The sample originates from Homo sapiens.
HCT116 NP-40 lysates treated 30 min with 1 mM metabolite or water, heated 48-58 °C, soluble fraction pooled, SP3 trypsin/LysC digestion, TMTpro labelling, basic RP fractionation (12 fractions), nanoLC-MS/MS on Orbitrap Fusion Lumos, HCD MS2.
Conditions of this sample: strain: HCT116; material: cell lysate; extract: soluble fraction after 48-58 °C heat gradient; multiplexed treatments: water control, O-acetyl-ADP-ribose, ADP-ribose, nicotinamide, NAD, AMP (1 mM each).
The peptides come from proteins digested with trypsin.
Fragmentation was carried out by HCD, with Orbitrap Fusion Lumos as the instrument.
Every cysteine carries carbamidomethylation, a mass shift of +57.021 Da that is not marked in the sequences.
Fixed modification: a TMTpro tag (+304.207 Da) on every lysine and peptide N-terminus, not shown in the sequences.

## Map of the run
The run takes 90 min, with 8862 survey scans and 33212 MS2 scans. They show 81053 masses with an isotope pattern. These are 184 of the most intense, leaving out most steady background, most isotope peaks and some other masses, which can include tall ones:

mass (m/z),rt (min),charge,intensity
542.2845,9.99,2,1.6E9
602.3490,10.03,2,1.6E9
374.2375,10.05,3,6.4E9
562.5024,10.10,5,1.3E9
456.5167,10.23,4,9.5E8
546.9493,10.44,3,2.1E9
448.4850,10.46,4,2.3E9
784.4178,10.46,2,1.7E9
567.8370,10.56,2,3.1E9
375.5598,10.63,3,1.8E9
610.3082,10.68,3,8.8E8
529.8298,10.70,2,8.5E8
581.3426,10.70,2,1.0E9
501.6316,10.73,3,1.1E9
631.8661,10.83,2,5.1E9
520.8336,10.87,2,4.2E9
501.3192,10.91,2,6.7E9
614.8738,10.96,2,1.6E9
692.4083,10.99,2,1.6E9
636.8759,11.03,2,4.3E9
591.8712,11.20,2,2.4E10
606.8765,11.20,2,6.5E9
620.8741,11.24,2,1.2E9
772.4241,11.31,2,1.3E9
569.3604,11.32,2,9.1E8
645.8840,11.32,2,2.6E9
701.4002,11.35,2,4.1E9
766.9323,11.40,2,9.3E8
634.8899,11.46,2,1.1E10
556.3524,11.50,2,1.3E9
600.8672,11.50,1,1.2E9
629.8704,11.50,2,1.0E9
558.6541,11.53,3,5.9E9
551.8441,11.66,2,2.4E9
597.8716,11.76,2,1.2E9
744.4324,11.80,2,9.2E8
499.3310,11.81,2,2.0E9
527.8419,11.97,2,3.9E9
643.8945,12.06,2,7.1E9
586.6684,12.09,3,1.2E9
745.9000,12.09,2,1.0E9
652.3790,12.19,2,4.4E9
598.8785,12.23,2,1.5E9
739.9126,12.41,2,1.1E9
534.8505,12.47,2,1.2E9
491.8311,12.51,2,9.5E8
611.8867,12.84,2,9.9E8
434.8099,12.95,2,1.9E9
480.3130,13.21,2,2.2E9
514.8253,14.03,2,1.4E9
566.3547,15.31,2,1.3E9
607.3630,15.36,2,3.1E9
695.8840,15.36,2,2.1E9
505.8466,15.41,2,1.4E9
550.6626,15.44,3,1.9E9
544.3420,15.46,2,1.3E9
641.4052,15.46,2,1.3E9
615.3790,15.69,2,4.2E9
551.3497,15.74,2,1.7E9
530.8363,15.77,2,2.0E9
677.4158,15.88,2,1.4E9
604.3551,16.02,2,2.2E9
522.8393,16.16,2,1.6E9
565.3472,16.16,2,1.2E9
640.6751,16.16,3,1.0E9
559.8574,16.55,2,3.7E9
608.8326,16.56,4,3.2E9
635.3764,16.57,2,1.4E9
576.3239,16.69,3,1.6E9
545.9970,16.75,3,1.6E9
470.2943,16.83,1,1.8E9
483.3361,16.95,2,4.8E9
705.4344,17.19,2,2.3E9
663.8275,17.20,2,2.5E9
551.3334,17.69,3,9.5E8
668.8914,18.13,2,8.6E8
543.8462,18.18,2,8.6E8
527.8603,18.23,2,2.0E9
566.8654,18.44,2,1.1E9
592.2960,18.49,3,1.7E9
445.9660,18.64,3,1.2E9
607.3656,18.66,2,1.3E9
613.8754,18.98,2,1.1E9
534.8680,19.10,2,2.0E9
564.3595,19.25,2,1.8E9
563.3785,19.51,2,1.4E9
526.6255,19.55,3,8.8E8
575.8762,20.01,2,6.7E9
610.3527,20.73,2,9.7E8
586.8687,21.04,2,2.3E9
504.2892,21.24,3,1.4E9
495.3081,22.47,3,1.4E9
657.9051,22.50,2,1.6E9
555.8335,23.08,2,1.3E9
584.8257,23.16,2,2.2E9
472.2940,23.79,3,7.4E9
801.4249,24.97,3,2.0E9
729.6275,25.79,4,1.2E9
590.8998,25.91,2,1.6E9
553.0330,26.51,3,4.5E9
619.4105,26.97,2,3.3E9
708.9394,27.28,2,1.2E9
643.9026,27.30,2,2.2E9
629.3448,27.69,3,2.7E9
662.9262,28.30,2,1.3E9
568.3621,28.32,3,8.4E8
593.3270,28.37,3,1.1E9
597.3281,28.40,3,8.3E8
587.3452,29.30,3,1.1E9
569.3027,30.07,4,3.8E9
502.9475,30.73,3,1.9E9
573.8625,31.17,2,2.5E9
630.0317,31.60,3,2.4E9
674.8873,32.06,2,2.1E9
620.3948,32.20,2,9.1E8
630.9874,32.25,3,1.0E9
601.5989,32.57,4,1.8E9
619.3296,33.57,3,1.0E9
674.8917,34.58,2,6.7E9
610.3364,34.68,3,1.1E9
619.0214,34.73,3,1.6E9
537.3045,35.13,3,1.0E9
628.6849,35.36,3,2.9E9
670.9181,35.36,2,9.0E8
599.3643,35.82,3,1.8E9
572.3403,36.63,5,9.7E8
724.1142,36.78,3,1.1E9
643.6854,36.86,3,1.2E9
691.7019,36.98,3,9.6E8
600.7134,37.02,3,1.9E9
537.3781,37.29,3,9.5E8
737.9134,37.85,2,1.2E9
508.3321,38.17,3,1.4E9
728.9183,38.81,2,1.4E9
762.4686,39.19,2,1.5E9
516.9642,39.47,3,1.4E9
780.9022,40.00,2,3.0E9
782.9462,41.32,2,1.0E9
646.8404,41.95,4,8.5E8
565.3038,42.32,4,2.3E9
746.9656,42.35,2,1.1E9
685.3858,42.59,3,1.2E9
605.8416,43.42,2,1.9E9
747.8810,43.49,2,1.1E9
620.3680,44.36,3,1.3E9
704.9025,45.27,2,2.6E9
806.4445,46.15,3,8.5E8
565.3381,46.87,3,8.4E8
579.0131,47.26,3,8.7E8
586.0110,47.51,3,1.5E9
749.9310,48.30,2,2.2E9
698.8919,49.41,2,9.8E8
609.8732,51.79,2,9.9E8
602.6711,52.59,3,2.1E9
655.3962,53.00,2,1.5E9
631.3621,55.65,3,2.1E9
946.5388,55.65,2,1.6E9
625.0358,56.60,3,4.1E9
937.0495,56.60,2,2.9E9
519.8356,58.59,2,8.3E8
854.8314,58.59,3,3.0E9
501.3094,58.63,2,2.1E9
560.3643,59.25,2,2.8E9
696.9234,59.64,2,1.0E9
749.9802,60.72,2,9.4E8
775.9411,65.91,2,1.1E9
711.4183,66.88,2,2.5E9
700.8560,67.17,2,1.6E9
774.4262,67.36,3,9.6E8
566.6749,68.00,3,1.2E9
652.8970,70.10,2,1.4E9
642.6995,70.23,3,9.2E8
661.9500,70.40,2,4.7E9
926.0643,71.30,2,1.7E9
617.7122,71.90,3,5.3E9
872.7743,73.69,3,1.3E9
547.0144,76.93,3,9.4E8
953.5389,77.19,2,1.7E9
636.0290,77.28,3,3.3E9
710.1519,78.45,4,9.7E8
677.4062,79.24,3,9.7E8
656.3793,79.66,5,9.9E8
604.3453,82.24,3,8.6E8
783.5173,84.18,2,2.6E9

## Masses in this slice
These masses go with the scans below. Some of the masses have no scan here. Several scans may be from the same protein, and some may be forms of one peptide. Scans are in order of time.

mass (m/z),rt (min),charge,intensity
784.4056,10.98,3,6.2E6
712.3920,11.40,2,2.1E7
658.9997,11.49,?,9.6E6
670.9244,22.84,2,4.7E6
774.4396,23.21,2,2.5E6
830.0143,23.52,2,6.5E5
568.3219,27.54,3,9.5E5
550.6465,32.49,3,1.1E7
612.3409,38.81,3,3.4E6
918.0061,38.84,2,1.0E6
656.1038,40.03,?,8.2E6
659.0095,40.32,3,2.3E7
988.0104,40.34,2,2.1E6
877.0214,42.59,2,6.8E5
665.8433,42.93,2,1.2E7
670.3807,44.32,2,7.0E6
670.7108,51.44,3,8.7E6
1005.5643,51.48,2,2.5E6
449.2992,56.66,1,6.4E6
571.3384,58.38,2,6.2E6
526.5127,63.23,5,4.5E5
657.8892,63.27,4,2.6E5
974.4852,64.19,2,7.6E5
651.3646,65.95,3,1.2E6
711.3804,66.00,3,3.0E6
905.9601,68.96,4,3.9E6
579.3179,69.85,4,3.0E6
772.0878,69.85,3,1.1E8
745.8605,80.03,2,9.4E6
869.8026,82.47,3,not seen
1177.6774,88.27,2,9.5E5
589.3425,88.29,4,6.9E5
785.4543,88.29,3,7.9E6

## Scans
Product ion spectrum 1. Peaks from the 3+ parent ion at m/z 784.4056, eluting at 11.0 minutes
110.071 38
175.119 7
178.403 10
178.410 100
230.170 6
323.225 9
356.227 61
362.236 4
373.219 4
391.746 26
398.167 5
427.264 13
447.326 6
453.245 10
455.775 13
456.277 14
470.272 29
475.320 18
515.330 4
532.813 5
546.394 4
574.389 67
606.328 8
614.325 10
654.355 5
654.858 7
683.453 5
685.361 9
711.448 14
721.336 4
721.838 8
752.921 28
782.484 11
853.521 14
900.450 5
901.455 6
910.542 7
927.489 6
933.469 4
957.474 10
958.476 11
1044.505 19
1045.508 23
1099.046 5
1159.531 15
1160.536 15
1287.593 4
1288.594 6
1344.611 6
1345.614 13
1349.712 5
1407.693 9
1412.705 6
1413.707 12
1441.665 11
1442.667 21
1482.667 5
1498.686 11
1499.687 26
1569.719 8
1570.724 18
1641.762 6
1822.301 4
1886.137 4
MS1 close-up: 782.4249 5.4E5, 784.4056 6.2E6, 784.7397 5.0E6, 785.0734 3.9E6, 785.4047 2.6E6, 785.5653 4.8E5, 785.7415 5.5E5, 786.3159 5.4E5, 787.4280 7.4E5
Peptide: GLVHAAGPGQDSGSQAGSPPTR [99%]
From: Mitochondrial potassium channel (CCDC51, Q96ER9)
Assignments:
110.071,imm(H)
175.119,y1
356.227,b4^2
362.236,b1
373.219,y3
391.746,b5^2
398.167,internal PGQD
427.264,b6^2
447.326,a2
453.245,y4-17
455.775,b7^2
456.277,b7^2 isotope
470.272,y4
475.320,b2
532.813,b9^2
546.394,a3
574.389,b3
614.325,y6
654.355,b11^2
654.858,b11^2 isotope
683.453,a4
685.361,y7
711.448,b4
721.336,y15^2
782.484,b5
853.521,b6
900.450,y9
901.455,y9 isotope
910.542,b7
957.474,y10
958.476,y10 isotope
1044.505,y11
1045.508,y11 isotope
1159.531,y12
1160.536,y12 isotope
1287.593,y13
1288.594,y13 isotope
1344.611,y14
1441.665,y15
1498.686,y16
1569.719,y17

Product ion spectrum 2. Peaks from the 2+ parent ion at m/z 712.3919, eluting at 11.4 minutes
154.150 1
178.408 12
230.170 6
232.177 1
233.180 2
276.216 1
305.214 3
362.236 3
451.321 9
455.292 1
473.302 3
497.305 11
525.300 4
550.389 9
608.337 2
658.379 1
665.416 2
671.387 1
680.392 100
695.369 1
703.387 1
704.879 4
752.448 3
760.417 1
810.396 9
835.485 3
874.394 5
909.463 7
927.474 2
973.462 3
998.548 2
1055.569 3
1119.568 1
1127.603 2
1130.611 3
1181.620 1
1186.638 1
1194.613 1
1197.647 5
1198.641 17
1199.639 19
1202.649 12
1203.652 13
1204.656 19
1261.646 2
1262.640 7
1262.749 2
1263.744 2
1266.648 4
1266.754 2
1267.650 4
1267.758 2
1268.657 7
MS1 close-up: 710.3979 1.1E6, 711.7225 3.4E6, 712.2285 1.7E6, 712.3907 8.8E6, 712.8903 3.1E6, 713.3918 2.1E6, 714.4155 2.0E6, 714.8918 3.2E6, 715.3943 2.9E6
Peptide: GYM(ox)SDVK [90%]
From: Serine hydroxymethyltransferase, mitochondrial (SHMT2, P34897)
Assignments:
305.214,whole tag
362.236,b1
451.321,y1
497.305,a2
525.300,b2
550.389,y2
608.337,b3-64
665.416,y3
680.392,parent-64^2
695.369,b4-64
703.387,parent-18^2
752.448,y4
810.396,b5-64
835.485,y5-64
874.394,b5
909.463,b6-64
973.462,b6
998.548,y6-64

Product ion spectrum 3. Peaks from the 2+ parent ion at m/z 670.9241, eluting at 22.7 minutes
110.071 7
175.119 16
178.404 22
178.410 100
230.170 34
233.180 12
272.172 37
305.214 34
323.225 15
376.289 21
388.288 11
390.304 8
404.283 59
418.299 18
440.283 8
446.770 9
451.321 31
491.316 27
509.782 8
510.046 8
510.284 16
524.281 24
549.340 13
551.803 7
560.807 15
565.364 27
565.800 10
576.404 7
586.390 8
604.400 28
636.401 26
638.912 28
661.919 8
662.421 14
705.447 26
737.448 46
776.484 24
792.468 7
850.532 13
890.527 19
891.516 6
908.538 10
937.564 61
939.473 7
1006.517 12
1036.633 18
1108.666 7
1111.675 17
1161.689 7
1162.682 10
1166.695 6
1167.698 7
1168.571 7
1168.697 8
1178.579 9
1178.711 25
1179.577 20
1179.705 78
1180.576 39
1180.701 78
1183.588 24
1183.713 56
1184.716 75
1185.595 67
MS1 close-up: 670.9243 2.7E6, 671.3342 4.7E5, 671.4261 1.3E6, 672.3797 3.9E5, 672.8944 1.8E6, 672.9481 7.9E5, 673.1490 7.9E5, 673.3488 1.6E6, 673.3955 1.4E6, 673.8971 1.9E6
Peptide: VSITANK [98%]
From: Serine hydroxymethyltransferase, mitochondrial (SHMT2, P34897) (or a close relative)
Assignments:
305.214,whole tag
376.289,a1
404.283,b1
451.321,y1
491.316,b2
565.364,y2
576.404,a3
586.390,b3-18
604.400,b3
636.401,y3
661.919,parent-18^2
705.447,b4
737.448,y4
776.484,b5
850.532,y5
890.527,b6
937.564,y6

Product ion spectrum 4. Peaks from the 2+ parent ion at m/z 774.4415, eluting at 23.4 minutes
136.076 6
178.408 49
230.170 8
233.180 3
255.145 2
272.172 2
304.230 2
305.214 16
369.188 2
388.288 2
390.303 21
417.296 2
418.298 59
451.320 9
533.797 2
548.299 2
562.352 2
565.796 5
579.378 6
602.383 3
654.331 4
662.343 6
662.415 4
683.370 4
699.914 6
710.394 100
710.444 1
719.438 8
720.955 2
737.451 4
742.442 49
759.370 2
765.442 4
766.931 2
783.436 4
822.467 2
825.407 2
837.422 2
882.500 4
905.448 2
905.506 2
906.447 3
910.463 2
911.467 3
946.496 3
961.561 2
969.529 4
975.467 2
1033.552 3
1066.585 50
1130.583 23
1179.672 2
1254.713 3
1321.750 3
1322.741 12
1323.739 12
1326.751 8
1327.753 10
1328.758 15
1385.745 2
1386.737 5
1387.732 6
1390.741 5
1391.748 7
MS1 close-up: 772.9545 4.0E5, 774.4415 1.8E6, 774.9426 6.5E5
Peptide: LPSYGM(ox)QK [99%]
From: ATP-dependent DNA/RNA helicase DHX36 (DHX36, Q9H2U1)
Assignments:
136.076,imm(Y)
305.214,whole tag
390.303,a1
418.298,b1
451.320,y1
533.797,y7-64^2
562.352,y2-17
565.796,y7^2
579.378,y2
602.383,b3
662.415,y3-64
719.438,y4-64
737.451,a4
742.442,parent-64^2
765.442,b4
783.436,y4
822.467,b5
882.500,y5-64
905.506,b6-64
946.496,y5
969.529,y6-64
1066.585,y7-64
1130.583,y7

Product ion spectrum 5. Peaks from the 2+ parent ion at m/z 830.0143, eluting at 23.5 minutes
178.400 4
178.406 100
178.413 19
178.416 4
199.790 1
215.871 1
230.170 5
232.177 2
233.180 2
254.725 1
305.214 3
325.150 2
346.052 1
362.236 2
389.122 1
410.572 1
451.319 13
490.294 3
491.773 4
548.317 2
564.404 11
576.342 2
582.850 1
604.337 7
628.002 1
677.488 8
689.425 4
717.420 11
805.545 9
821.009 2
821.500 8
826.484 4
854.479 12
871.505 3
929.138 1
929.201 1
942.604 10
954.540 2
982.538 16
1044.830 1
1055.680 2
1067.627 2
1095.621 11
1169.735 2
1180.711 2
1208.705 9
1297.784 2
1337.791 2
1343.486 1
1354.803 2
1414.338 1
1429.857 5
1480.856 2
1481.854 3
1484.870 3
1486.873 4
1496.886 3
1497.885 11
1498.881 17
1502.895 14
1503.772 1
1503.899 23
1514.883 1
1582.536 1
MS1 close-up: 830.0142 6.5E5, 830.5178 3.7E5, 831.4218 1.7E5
Peptide: GQNLHQILK [99%]
From: Focadhesin (FOCAD, Q5VW36)
Assignments:
305.214,whole tag
362.236,b1
451.319,y1
490.294,b2
491.773,b6^2
548.317,b7^2
564.404,y2
576.342,a3
604.337,b3
677.488,y3
689.425,a4
717.420,b4
805.545,y4
821.009,parent-18^2
821.500,parent-17^2
826.484,a5
854.479,b5
942.604,y5
954.540,a6
982.538,b6
1055.680,y6
1067.627,a7
1095.621,b7
1169.735,y7
1180.711,a8
1208.705,b8
1297.784,y8

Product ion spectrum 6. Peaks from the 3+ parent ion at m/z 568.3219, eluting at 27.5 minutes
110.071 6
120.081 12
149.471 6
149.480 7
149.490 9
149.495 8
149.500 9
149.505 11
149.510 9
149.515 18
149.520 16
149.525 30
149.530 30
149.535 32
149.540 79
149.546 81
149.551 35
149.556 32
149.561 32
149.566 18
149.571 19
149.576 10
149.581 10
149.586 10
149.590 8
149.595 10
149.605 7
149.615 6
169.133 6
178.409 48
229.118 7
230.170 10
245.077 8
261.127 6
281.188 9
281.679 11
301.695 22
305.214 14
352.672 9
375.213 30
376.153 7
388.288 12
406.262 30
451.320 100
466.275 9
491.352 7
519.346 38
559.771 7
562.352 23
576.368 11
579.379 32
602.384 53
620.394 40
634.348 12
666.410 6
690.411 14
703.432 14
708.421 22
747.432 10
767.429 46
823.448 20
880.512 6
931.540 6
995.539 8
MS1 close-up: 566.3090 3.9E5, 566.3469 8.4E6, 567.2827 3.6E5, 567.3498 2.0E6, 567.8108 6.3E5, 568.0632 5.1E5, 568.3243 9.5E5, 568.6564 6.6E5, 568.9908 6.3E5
Peptide: TITM(ox)LDEQK [99%]
From: Synaptosomal-associated protein 23 (SNAP23, O00161)
Assignments:
281.679,y2-17^2
305.214,whole tag
376.153,internal M(ox)LD
406.262,b1
451.320,y1
491.352,a2
519.346,b2
562.352,y2-17
579.379,y2
602.384,b3-18
620.394,b3
690.411,y3-18
703.432,b4-64
708.421,y3
767.429,b4
823.448,y4
880.512,b5
931.540,b6-64
995.539,b6

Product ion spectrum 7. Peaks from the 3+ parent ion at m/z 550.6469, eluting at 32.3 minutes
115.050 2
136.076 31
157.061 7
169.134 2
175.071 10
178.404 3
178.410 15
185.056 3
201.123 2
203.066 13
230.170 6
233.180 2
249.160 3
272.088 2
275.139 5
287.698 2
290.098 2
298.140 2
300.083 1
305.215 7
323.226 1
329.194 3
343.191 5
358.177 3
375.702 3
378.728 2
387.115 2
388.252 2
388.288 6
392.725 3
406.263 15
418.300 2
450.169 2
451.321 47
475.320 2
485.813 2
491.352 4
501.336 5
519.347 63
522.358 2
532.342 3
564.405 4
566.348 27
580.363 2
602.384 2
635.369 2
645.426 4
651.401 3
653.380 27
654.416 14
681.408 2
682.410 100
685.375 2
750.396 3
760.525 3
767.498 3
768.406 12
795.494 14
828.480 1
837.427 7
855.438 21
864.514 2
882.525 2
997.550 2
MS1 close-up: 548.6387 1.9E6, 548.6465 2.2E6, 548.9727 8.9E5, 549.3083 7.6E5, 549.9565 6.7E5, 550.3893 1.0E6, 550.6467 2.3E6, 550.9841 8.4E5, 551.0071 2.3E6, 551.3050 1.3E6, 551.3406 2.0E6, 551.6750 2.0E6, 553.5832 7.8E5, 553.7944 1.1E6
Peptide: TLYISDSDK [99%]
From: Recombining binding protein suppressor of hairless (RBPJ, Q06330)
Assignments:
136.076,imm(Y)
175.071,internal SD-28
185.056,internal SD-18
201.123,internal IS
203.066,internal SD
272.088,internal SDS-18
290.098,internal SDS
305.215,whole tag
375.702,y4-18^2
406.263,b1
451.321,y1
491.352,a2
501.336,b2-18
519.347,b2
566.348,y2
635.369,y3-18
653.380,y3
654.416,a3
682.410,b3
750.396,y4-18
767.498,a4
768.406,y4
795.494,b4
837.427,y5-18
855.438,y5
864.514,b5-18
882.525,b5
997.550,b6

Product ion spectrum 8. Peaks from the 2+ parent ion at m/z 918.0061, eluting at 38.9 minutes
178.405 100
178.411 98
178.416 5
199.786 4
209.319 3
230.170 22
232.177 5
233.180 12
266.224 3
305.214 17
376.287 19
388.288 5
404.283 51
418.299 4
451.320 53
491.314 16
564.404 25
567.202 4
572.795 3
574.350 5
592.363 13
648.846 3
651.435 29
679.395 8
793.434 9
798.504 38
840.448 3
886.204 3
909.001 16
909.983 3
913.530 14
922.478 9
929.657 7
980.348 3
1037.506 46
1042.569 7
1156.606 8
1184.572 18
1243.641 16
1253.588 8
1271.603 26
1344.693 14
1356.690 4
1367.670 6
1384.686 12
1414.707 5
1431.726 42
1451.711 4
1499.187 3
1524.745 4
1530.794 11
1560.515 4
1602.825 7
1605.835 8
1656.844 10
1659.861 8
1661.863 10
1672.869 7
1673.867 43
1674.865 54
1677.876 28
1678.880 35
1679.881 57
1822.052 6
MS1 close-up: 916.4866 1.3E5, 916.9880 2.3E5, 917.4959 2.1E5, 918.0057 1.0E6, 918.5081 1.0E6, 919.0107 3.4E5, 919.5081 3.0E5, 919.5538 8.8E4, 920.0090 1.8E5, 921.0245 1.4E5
Peptide: VSTSNEDFSLK [99%]
From: Probable helicase senataxin (SETX, Q7Z333)
Assignments:
305.214,whole tag
376.287,a1
404.283,b1
451.320,y1
491.314,b2
564.404,y2
574.350,b3-18
592.363,b3
651.435,y3
679.395,b4
793.434,b5
798.504,y4
909.001,parent-18^2
913.530,y5
922.478,b6
1037.506,b7
1042.569,y6
1156.606,y7
1184.572,b8
1243.641,y8
1253.588,b9-18
1271.603,b9
1344.693,y9
1356.690,a10
1367.670,b10-17
1384.686,b10
1414.707,y10-17
1431.726,y10

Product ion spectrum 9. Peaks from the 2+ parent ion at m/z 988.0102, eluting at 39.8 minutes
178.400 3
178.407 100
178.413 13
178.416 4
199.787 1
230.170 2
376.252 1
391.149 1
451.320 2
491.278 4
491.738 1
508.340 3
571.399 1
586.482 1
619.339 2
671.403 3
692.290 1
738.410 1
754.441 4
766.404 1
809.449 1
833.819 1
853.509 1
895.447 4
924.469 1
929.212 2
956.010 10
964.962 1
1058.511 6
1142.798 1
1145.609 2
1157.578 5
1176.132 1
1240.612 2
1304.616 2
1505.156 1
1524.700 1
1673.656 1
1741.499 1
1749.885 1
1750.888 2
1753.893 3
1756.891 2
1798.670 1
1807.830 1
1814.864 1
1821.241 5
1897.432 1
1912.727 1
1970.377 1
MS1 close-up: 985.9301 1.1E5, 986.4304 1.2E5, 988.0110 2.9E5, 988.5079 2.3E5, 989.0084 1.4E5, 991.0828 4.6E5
Peptide: ADQFEYVM(ox)YGK [99%]
From: DNA-directed RNA polymerases I, II, and III subunit RPABC3 (POLR2H, P52434)
Assignments:
376.252,b1
451.320,y1
491.278,b2
508.340,y2
619.339,b3
671.403,y3
738.410,a4
754.441,y4-64
766.404,b4
853.509,y5-64
895.447,b5
956.010,parent-64^2
1058.511,b6
1145.609,y7-64
1157.578,b7
1240.612,b8-64
1304.616,b8
1524.700,b10

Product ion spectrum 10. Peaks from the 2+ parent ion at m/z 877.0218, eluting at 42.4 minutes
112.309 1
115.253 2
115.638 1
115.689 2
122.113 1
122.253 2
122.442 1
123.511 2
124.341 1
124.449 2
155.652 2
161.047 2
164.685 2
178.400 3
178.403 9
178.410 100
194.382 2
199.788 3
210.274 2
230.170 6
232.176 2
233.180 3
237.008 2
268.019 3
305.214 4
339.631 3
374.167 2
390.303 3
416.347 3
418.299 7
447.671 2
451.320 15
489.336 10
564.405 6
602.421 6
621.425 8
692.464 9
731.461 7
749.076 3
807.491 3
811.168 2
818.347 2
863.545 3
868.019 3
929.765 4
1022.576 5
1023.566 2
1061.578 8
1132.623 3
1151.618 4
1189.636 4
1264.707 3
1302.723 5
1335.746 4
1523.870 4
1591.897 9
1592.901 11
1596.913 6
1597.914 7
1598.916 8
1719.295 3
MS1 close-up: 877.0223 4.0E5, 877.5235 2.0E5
Peptide: LAIESQDAGIK [99%]
From: Synaptosomal-associated protein 23 (SNAP23, O00161)
Assignments:
305.214,whole tag
390.303,a1
418.299,b1
451.320,y1
489.336,b2
564.405,y2
602.421,b3
621.425,y3
692.464,y4
731.461,b4
807.491,y5
868.019,parent-18^2
1022.576,y7
1061.578,b7
1132.623,b8
1151.618,y8
1189.636,b9
1264.707,y9
1302.723,b10
1335.746,y10

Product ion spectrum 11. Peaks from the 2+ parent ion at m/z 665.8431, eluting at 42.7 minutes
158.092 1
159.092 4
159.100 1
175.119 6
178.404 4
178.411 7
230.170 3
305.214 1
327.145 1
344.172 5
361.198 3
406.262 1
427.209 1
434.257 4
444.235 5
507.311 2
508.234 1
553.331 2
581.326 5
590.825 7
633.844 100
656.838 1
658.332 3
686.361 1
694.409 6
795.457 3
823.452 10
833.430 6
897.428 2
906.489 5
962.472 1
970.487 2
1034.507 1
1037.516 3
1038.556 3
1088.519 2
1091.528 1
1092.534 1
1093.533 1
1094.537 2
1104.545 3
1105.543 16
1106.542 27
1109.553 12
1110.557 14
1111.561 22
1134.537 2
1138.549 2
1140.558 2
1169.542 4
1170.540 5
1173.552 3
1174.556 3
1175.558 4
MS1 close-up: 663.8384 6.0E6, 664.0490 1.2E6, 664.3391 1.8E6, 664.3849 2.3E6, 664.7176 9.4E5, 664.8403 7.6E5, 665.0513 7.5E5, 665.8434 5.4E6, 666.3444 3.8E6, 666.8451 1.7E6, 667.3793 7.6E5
Peptide: EFIEM(ox)WR [99%]
From: tRNA methyltransferase 10 homolog C (TRMT10C, Q7L0Y3)
Assignments:
158.092,y1-17
159.092,imm(W)
175.119,y1
305.214,whole tag
344.172,y2-17
361.198,y2
406.262,a1
434.257,b1
444.235,y3-64
508.234,y3
553.331,a2
581.326,b2
633.844,parent-64^2
656.838,parent-18^2
686.361,y5-64
694.409,b3
795.457,a4
823.452,b4
833.430,y6-64
897.428,y6
906.489,b5-64
970.487,b5
1138.549,b6-18

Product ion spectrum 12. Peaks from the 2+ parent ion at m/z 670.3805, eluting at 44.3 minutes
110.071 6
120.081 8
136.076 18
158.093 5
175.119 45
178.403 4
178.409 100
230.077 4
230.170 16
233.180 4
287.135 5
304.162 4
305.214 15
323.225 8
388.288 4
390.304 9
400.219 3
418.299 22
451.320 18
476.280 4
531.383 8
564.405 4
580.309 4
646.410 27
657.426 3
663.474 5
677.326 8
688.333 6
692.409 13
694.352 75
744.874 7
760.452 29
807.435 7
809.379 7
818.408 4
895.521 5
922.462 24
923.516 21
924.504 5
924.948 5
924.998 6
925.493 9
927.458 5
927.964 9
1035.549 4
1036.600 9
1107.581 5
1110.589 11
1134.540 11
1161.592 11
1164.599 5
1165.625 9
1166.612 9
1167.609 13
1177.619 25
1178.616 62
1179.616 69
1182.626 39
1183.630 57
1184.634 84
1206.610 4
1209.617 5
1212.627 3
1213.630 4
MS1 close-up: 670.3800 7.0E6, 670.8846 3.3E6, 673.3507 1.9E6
Peptide: ILDNYIER [99%]
From: ATP-dependent DNA/RNA helicase DHX36 (DHX36, Q9H2U1)
Assignments:
136.076,imm(Y)
158.093,y1-17
175.119,y1
287.135,y2-17
304.162,y2
305.214,whole tag
390.304,a1
400.219,y3-17
418.299,b1
531.383,b2
580.309,y4
646.410,b3
677.326,y5-17
694.352,y5
760.452,b4
809.379,y6
895.521,a5
922.462,y7
923.516,b5
1036.600,b6

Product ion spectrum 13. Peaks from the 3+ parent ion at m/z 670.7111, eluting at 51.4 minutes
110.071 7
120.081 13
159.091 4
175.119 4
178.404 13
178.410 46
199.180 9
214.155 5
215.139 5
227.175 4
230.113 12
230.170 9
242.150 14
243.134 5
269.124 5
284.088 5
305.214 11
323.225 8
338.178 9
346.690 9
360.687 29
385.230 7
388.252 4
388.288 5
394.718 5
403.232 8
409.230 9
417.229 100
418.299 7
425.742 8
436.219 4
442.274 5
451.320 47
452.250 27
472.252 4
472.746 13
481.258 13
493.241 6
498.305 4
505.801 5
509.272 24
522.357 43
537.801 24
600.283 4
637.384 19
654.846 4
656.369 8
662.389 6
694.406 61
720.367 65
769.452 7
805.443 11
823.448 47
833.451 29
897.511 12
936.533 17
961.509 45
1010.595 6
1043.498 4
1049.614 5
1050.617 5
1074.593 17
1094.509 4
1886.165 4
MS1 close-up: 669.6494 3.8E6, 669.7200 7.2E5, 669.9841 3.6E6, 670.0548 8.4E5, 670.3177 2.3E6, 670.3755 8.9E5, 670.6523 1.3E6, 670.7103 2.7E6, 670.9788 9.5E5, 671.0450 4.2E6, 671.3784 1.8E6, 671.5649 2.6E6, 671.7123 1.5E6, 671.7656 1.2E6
Peptide: M(ox)GPNLQLIEGDAK [99%]
From: Conserved oligomeric Golgi complex subunit 4 (COG4, Q9H9E3)
Assignments:
199.180,internal LI-28
214.155,internal LQ-28
215.139,internal IE-28
227.175,internal LI
242.150,internal LQ
243.134,internal IE
269.124,internal GPN
305.214,whole tag
451.320,y1
452.250,b1
509.272,b2
522.357,y2
637.384,y3
656.369,b4-64
694.406,y4
720.367,b4
769.452,b5-64
805.443,y5-18
823.448,y5
833.451,b5
897.511,b6-64
936.533,y6
961.509,b6
1010.595,b7-64
1049.614,y7
1050.617,y7 isotope
1074.593,b7

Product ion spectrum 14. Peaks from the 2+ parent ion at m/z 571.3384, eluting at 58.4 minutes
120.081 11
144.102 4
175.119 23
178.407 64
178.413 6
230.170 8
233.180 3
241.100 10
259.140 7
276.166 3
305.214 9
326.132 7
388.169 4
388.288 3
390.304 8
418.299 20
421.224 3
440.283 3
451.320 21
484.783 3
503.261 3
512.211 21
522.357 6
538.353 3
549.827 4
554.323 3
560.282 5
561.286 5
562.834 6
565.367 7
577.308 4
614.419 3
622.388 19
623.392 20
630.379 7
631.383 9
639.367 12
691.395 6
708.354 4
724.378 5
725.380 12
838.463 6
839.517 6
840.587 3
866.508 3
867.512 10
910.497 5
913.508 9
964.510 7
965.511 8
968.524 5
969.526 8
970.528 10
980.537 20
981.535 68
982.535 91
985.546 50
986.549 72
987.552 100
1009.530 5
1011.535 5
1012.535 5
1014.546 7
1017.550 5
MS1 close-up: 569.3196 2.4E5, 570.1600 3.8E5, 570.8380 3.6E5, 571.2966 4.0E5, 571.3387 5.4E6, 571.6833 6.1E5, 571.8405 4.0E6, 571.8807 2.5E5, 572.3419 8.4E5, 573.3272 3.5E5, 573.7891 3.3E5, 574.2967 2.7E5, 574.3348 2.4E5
Peptide: LFGPFTR [90%]
From: Cytochrome b-245 light chain (CYBA, P13498)
Assignments:
120.081,imm(F)
175.119,y1
259.140,y2-17
276.166,y2
305.214,whole tag
390.304,a1
418.299,b1
503.261,y4-17
560.282,y5-17
565.367,b2
577.308,y5
622.388,b3
724.378,y6
866.508,b5

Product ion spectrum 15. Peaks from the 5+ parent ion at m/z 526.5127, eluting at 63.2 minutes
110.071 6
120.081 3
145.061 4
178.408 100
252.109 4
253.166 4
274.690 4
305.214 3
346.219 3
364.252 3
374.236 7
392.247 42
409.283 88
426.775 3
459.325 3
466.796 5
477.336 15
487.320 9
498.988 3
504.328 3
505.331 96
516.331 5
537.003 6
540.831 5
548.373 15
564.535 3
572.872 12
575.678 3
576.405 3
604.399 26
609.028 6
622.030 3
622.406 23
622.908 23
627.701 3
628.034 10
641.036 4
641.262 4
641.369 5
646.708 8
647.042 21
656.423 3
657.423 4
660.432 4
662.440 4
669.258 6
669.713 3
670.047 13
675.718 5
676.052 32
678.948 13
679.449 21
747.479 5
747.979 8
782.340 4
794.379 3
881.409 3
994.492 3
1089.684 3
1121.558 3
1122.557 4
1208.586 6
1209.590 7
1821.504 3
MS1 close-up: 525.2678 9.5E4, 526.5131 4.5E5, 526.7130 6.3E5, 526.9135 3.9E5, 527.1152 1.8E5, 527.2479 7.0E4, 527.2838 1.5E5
Peptide: SLVSGGTDNHLVLVDLRPK [99%]
From: Serine hydroxymethyltransferase, mitochondrial (SHMT2, P34897)
Assignments:
110.071,imm(H)
145.061,internal SG
252.109,internal NH
274.690,y2^2
305.214,whole tag
364.252,a1
392.247,b1
409.283,y4^2
466.796,y5^2
477.336,a2
487.320,b2-18
505.331,b2
516.331,y6^2
548.373,y2
572.872,y7^2
576.405,a3
604.399,b3
622.406,y8^2
622.908,y8^2 isotope
627.701,y14^3
646.708,y15^3
675.718,y16^3
678.948,y9^2
679.449,y9^2 isotope
747.479,y10^2
747.979,y10^2 isotope

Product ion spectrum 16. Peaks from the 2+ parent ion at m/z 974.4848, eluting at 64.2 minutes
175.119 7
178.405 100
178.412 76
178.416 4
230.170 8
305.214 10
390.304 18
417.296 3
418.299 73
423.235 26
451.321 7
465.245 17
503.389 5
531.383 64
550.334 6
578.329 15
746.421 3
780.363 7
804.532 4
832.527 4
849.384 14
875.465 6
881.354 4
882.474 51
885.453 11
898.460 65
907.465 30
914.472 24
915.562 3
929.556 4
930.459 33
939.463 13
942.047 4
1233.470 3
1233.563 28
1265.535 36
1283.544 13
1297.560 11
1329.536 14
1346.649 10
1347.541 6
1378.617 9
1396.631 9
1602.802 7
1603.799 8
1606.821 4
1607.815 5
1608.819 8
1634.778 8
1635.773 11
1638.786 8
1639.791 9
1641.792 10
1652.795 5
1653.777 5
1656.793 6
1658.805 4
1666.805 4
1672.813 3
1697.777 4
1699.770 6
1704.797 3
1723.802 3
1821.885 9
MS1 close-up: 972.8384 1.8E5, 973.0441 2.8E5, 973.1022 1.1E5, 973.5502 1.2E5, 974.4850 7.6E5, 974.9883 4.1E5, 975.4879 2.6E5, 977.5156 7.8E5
Peptide: not identified

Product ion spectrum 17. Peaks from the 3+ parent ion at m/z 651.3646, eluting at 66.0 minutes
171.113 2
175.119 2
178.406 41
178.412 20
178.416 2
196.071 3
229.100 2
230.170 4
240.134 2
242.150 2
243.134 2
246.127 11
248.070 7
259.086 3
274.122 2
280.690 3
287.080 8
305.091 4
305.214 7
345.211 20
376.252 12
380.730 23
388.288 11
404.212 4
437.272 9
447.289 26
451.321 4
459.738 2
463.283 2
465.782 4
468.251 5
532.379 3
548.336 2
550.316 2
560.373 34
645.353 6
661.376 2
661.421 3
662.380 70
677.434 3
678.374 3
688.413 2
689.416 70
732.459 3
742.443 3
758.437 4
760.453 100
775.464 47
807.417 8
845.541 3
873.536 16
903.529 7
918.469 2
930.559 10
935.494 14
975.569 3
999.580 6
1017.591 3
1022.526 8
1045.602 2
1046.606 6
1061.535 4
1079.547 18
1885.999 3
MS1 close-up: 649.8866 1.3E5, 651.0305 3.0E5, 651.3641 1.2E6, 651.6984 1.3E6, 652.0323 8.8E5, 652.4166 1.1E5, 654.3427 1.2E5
Peptide: AALEALGSCLNN(-nh3)K [50%]; else AALEALGSCLN(-nh3)NK [25%]
From: Serine hydroxymethyltransferase, mitochondrial (SHMT2, P34897), if the peptide is right
Assignments, assuming the first:
171.113,internal LG
242.150,internal ALG
243.134,internal LE
246.127,internal CL-28
248.070,internal SC
274.122,internal CL
287.080,internal GSC-18
305.091,internal GSC
305.214,whole tag
376.252,b1
447.289,b2
451.321,y1
459.738,y5-17^2
468.251,y5^2
532.379,a3
548.336,y2
560.373,b3
661.421,a4
662.380,y3
689.416,b4
732.459,a5
742.443,b5-18
758.437,y4-17
760.453,b5
775.464,y4
845.541,a6
873.536,b6
918.469,y5-17
930.559,b7
935.494,y5
999.580,b8-18
1017.591,b8
1022.526,y6
1061.535,y7-18
1079.547,y7

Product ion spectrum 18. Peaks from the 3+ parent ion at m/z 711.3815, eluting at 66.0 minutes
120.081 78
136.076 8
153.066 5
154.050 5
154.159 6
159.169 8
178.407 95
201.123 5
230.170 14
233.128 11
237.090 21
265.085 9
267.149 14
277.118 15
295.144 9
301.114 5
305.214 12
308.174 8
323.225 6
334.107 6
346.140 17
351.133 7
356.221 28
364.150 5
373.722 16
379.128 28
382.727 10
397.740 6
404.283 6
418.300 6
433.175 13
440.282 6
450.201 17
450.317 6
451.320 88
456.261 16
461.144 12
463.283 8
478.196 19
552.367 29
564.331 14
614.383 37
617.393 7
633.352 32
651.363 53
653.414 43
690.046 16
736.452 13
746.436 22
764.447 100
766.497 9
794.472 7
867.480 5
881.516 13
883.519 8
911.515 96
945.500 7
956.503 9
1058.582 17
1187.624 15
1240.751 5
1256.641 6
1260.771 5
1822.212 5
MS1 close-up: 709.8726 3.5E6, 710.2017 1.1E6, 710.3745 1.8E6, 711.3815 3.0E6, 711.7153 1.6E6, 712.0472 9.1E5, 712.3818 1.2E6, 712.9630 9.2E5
Peptide: SATSIFFESM(ox)PYK [99%]
From: Serine hydroxymethyltransferase, mitochondrial (SHMT2, P34897) (or a close relative)
Assignments:
120.081,imm(F)
136.076,imm(Y)
201.123,internal SI
267.149,internal FF-28
277.118,internal FE
295.144,internal FF
305.214,whole tag
346.140,internal FES-18
356.221,y3^2
364.150,internal FES
451.320,y1
463.283,b2
564.331,b3
614.383,y2
633.352,b4-18
651.363,b4
690.046,parent-64^3
736.452,a5
746.436,b5-18
764.447,b5
794.472,y4-64
883.519,a6
911.515,b6
945.500,y5
1058.582,b7
1187.624,b8
1256.641,b9-18

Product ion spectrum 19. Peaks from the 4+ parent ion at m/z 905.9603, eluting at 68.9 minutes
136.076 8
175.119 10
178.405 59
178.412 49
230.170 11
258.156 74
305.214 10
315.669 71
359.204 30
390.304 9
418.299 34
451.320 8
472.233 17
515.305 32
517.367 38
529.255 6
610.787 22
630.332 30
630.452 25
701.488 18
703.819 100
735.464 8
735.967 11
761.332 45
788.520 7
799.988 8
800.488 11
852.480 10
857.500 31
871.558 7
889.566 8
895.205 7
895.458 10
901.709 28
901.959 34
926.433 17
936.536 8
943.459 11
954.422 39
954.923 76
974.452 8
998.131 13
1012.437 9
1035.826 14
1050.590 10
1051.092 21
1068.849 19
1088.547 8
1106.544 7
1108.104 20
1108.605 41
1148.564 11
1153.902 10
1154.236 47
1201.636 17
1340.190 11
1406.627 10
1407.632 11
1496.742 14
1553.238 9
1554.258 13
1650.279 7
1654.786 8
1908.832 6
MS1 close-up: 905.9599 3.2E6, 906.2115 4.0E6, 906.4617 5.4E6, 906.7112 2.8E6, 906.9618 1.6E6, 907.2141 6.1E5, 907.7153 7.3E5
Peptide: FRLVIASTLYEDGTLDDGEYNPTDDRPSR as its M+1 isotope [90%]
From: DNA-directed RNA polymerases I, II, and III subunit RPABC3 (POLR2H, P52434)
Assignments:
136.076,imm(Y)
175.119,y1
258.156,y4^2
305.214,whole tag
315.669,y5^2
359.204,y3
472.233,y8^2
515.305,y4
529.255,y9^2
610.787,y10^2
630.332,y5
703.819,y12^2
761.332,y13^2
926.433,y8-17
943.459,y8
954.422,y17^2
954.923,y17^2 isotope
1406.627,y12
1407.632,y12 isotope
1553.238,b25^2

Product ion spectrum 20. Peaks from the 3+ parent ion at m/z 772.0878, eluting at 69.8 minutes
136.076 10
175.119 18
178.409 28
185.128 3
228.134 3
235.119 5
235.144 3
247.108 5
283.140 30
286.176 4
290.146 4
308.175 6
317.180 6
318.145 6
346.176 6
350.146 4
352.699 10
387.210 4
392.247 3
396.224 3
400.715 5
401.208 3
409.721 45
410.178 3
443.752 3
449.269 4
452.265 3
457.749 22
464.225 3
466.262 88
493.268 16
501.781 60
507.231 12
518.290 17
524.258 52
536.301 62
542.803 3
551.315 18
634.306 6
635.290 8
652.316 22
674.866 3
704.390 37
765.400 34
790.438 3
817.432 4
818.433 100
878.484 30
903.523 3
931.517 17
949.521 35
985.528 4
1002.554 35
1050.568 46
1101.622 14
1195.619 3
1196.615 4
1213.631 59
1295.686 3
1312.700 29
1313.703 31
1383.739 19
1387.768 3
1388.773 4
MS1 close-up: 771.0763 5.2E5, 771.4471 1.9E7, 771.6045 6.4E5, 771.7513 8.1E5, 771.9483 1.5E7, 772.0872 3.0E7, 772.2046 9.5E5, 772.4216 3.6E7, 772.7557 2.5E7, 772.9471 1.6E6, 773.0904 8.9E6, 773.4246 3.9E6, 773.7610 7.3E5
Peptide: SGSPANLAVYTALLQPHDR [99%]
From: Serine hydroxymethyltransferase, mitochondrial (SHMT2, P34897)
Assignments:
136.076,imm(Y)
175.119,y1
185.128,internal LA
228.134,internal NL
235.119,internal PH
283.140,internal PAN
286.176,internal TAL
290.146,y2
318.145,y5-17^2
350.146,internal PHD
392.247,b1
396.224,internal PANL
410.178,y3-17
449.269,b2
466.262,y8-18^2
507.231,y4-17
518.290,b3-18
524.258,y4
536.301,b3
634.306,y5-18
635.290,y5-17
652.316,y5
704.390,b5
765.400,y6
790.438,a6
818.433,b6
878.484,y7
903.523,a7
931.517,b7
949.521,y8
985.528,b8-17
1002.554,b8
1050.568,y9
1101.622,b9
1195.619,y10-18
1196.615,y10-17
1213.631,y10
1295.686,y11-17
1312.700,y11
1313.703,y11 isotope
1383.739,y12

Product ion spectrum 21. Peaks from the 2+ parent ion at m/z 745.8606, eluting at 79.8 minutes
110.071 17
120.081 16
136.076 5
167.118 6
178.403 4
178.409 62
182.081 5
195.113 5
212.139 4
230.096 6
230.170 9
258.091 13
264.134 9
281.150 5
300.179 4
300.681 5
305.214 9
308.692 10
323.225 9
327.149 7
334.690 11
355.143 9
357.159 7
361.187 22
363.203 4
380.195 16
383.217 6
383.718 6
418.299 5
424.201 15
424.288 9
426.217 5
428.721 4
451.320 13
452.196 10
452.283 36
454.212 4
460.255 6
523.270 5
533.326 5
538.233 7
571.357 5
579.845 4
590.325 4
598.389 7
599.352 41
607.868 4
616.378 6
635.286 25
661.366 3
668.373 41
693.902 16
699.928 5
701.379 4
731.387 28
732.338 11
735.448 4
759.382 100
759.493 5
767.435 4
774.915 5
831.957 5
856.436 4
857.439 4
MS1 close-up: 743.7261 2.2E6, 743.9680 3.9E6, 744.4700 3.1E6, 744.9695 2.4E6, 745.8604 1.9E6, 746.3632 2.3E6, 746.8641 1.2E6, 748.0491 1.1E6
Peptide: FFCPPPCVY [99%]
From: Recombining binding protein suppressor of hairless (RBPJ, Q06330) (or a close relative)
Assignments:
120.081,imm(F)
136.076,imm(Y)
182.081,y1
281.150,y2
305.214,whole tag
355.143,internal CPP
357.159,internal PCV
424.288,a1
452.196,internal CPPP
452.283,b1
454.212,internal PPCV
538.233,y4
571.357,a2
599.352,b2
635.286,y5
731.387,a3
732.338,y6
759.382,b3
856.436,b4

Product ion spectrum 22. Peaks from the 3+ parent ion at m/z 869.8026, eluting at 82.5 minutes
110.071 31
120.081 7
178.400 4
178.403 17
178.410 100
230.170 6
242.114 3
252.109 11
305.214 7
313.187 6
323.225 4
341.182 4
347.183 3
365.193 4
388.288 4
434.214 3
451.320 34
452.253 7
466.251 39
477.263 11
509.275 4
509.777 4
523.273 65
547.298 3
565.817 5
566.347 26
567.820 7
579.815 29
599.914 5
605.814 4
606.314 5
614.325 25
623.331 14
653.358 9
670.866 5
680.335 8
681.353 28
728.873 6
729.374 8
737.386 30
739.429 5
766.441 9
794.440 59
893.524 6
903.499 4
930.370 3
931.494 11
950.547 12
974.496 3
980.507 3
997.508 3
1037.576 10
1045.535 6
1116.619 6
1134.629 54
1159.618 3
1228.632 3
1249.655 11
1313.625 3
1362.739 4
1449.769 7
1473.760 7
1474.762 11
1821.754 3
Peptide: GDGFIHNLSLDPSGVLDDK [99%]
From: Probable helicase senataxin (SETX, Q7Z333)
Assignments:
110.071,imm(H)
120.081,imm(F)
242.114,internal PSG
252.109,internal HN
305.214,whole tag
341.182,internal PSGV
365.193,internal IHN
451.320,y1
466.251,b6^2
477.263,b2
523.273,b7^2
566.347,y2
567.820,y8^2
579.815,b8^2
614.325,b9-18^2
623.331,b9^2
653.358,a4
670.866,b10-18^2
681.353,b4
728.873,b11-17^2
729.374,b11-17^2 isotope
737.386,b11^2
766.441,a5
794.440,b5
893.524,y5
903.499,a6
931.494,b6
950.547,y6
1037.576,y7
1045.535,b7
1116.619,y8-18
1134.629,y8
1228.632,b9-17
1249.655,y9
1362.739,y10
1449.769,y11
1473.760,b11
1474.762,b11 isotope

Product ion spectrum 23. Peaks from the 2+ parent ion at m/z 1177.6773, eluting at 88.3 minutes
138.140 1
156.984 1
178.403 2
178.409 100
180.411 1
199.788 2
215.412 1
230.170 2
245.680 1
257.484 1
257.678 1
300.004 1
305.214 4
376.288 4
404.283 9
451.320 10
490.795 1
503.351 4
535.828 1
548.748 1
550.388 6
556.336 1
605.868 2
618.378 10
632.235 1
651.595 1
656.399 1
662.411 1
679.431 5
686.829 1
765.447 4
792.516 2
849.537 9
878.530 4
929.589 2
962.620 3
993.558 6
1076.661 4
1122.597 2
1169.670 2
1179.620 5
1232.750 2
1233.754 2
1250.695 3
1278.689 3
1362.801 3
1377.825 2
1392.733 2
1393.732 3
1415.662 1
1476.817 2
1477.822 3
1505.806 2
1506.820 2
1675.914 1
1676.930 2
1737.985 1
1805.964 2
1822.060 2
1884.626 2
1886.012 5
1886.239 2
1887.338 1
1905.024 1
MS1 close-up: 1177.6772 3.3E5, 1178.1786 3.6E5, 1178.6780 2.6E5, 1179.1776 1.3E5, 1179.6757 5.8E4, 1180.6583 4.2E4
Peptide: VVDFIDEGVNIGLEVK [99%]
From: Serine hydroxymethyltransferase, mitochondrial (SHMT2, P34897)
Assignments:
305.214,whole tag
376.288,a1
404.283,b1
451.320,y1
503.351,b2
550.388,y2
618.378,b3
679.431,y3
765.447,b4
792.516,y4
849.537,y5
878.530,b5
962.620,y6
993.558,b6
1076.661,y7
1122.597,b7
1179.620,b8
1232.750,y9
1233.754,y9 isotope
1250.695,a9
1278.689,b9
1392.733,b10
1393.732,b10 isotope
1476.817,y11
1477.822,a11
1505.806,b11
1506.820,b11 isotope
1675.914,b13
1676.930,b13 isotope
1886.012,b15-18

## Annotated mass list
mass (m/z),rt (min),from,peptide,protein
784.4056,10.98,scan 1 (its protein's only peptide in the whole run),GLVHAAGPGQDSGSQAGSPPTR,CCDC51 (rests on one peptide)
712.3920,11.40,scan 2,GYM(ox)SDVK,SHMT2
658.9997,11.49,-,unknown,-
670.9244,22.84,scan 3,VSITANK,SHMT2 (or a close relative)
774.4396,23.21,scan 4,LPSYGM(ox)QK,DHX36
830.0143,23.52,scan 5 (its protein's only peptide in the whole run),GQNLHQILK,FOCAD (rests on one peptide)
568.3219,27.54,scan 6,TITM(ox)LDEQK,SNAP23
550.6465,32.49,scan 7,TLYISDSDK,RBPJ
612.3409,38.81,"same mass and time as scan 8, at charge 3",VSTSNEDFSLK,SETX
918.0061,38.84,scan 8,VSTSNEDFSLK,SETX
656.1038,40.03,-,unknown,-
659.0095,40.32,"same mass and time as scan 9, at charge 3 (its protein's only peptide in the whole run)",ADQFEYVM(ox)YGK,POLR2H (rests on one peptide)
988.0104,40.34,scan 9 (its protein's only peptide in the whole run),ADQFEYVM(ox)YGK,POLR2H (rests on one peptide)
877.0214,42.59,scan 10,LAIESQDAGIK,SNAP23
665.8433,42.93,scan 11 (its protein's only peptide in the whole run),EFIEM(ox)WR,TRMT10C (rests on one peptide)
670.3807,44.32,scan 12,ILDNYIER,DHX36
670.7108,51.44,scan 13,M(ox)GPNLQLIEGDAK,COG4
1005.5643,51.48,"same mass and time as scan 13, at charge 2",M(ox)GPNLQLIEGDAK,COG4
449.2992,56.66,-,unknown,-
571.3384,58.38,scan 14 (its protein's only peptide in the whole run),LFGPFTR,CYBA (rests on one peptide)
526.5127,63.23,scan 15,SLVSGGTDNHLVLVDLRPK,SHMT2
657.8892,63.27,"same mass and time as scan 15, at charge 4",SLVSGGTDNHLVLVDLRPK,SHMT2
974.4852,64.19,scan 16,unknown,-
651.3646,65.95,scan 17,AALEALGSCLNN(-nh3)K (only a guess),"SHMT2, if the peptide is right"
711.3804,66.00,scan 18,SATSIFFESM(ox)PYK,SHMT2 (or a close relative)
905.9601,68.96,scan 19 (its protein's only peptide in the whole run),FRLVIASTLYEDGTLDDGEYNPTDDRPSR as its M+1 isotope,POLR2H (rests on one peptide)
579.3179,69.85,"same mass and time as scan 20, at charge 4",SGSPANLAVYTALLQPHDR,SHMT2
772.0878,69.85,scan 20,SGSPANLAVYTALLQPHDR,SHMT2
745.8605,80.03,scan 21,FFCPPPCVY,RBPJ (or a close relative)
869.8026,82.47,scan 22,GDGFIHNLSLDPSGVLDDK,SETX
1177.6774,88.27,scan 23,VVDFIDEGVNIGLEVK,SHMT2
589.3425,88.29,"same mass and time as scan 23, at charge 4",VVDFIDEGVNIGLEVK,SHMT2
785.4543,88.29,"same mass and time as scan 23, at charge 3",VVDFIDEGVNIGLEVK,SHMT2

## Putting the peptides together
- Scans 2, 3, 15, 18, 20 and 23: 6 peptides of Serine hydroxymethyltransferase, mitochondrial (SHMT2, P34897). These scans cover residues 142-160, 175-181, 184-196, 371-389, 403-409 and 444-459 of its 504 residues. 2 of the peptides could also come from a close relative. Scan 17 may belong here too.
- Scans 4 and 12: 2 peptides of ATP-dependent DNA/RNA helicase DHX36 (DHX36, Q9H2U1). These scans cover residues 207-214 and 244-251 of its 1008 residues.
- Scans 6 and 10: 2 peptides of Synaptosomal-associated protein 23 (SNAP23, O00161). These scans cover residues 30-49 of its 211 residues.
- Scans 7 and 21: 2 peptides of Recombining binding protein suppressor of hairless (RBPJ, Q06330). These scans cover residues 66-74 and 127-135 of its 500 residues. 1 of the peptides could also come from a close relative.
- Scans 8 and 22: 2 peptides of Probable helicase senataxin (SETX, Q7Z333). These scans cover residues 758-768 and 834-852 of its 2677 residues.
- Scans 9 and 19: 2 peptides of DNA-directed RNA polymerases I, II, and III subunit RPABC3 (POLR2H, P52434). These scans cover residues 56-95 of its 150 residues.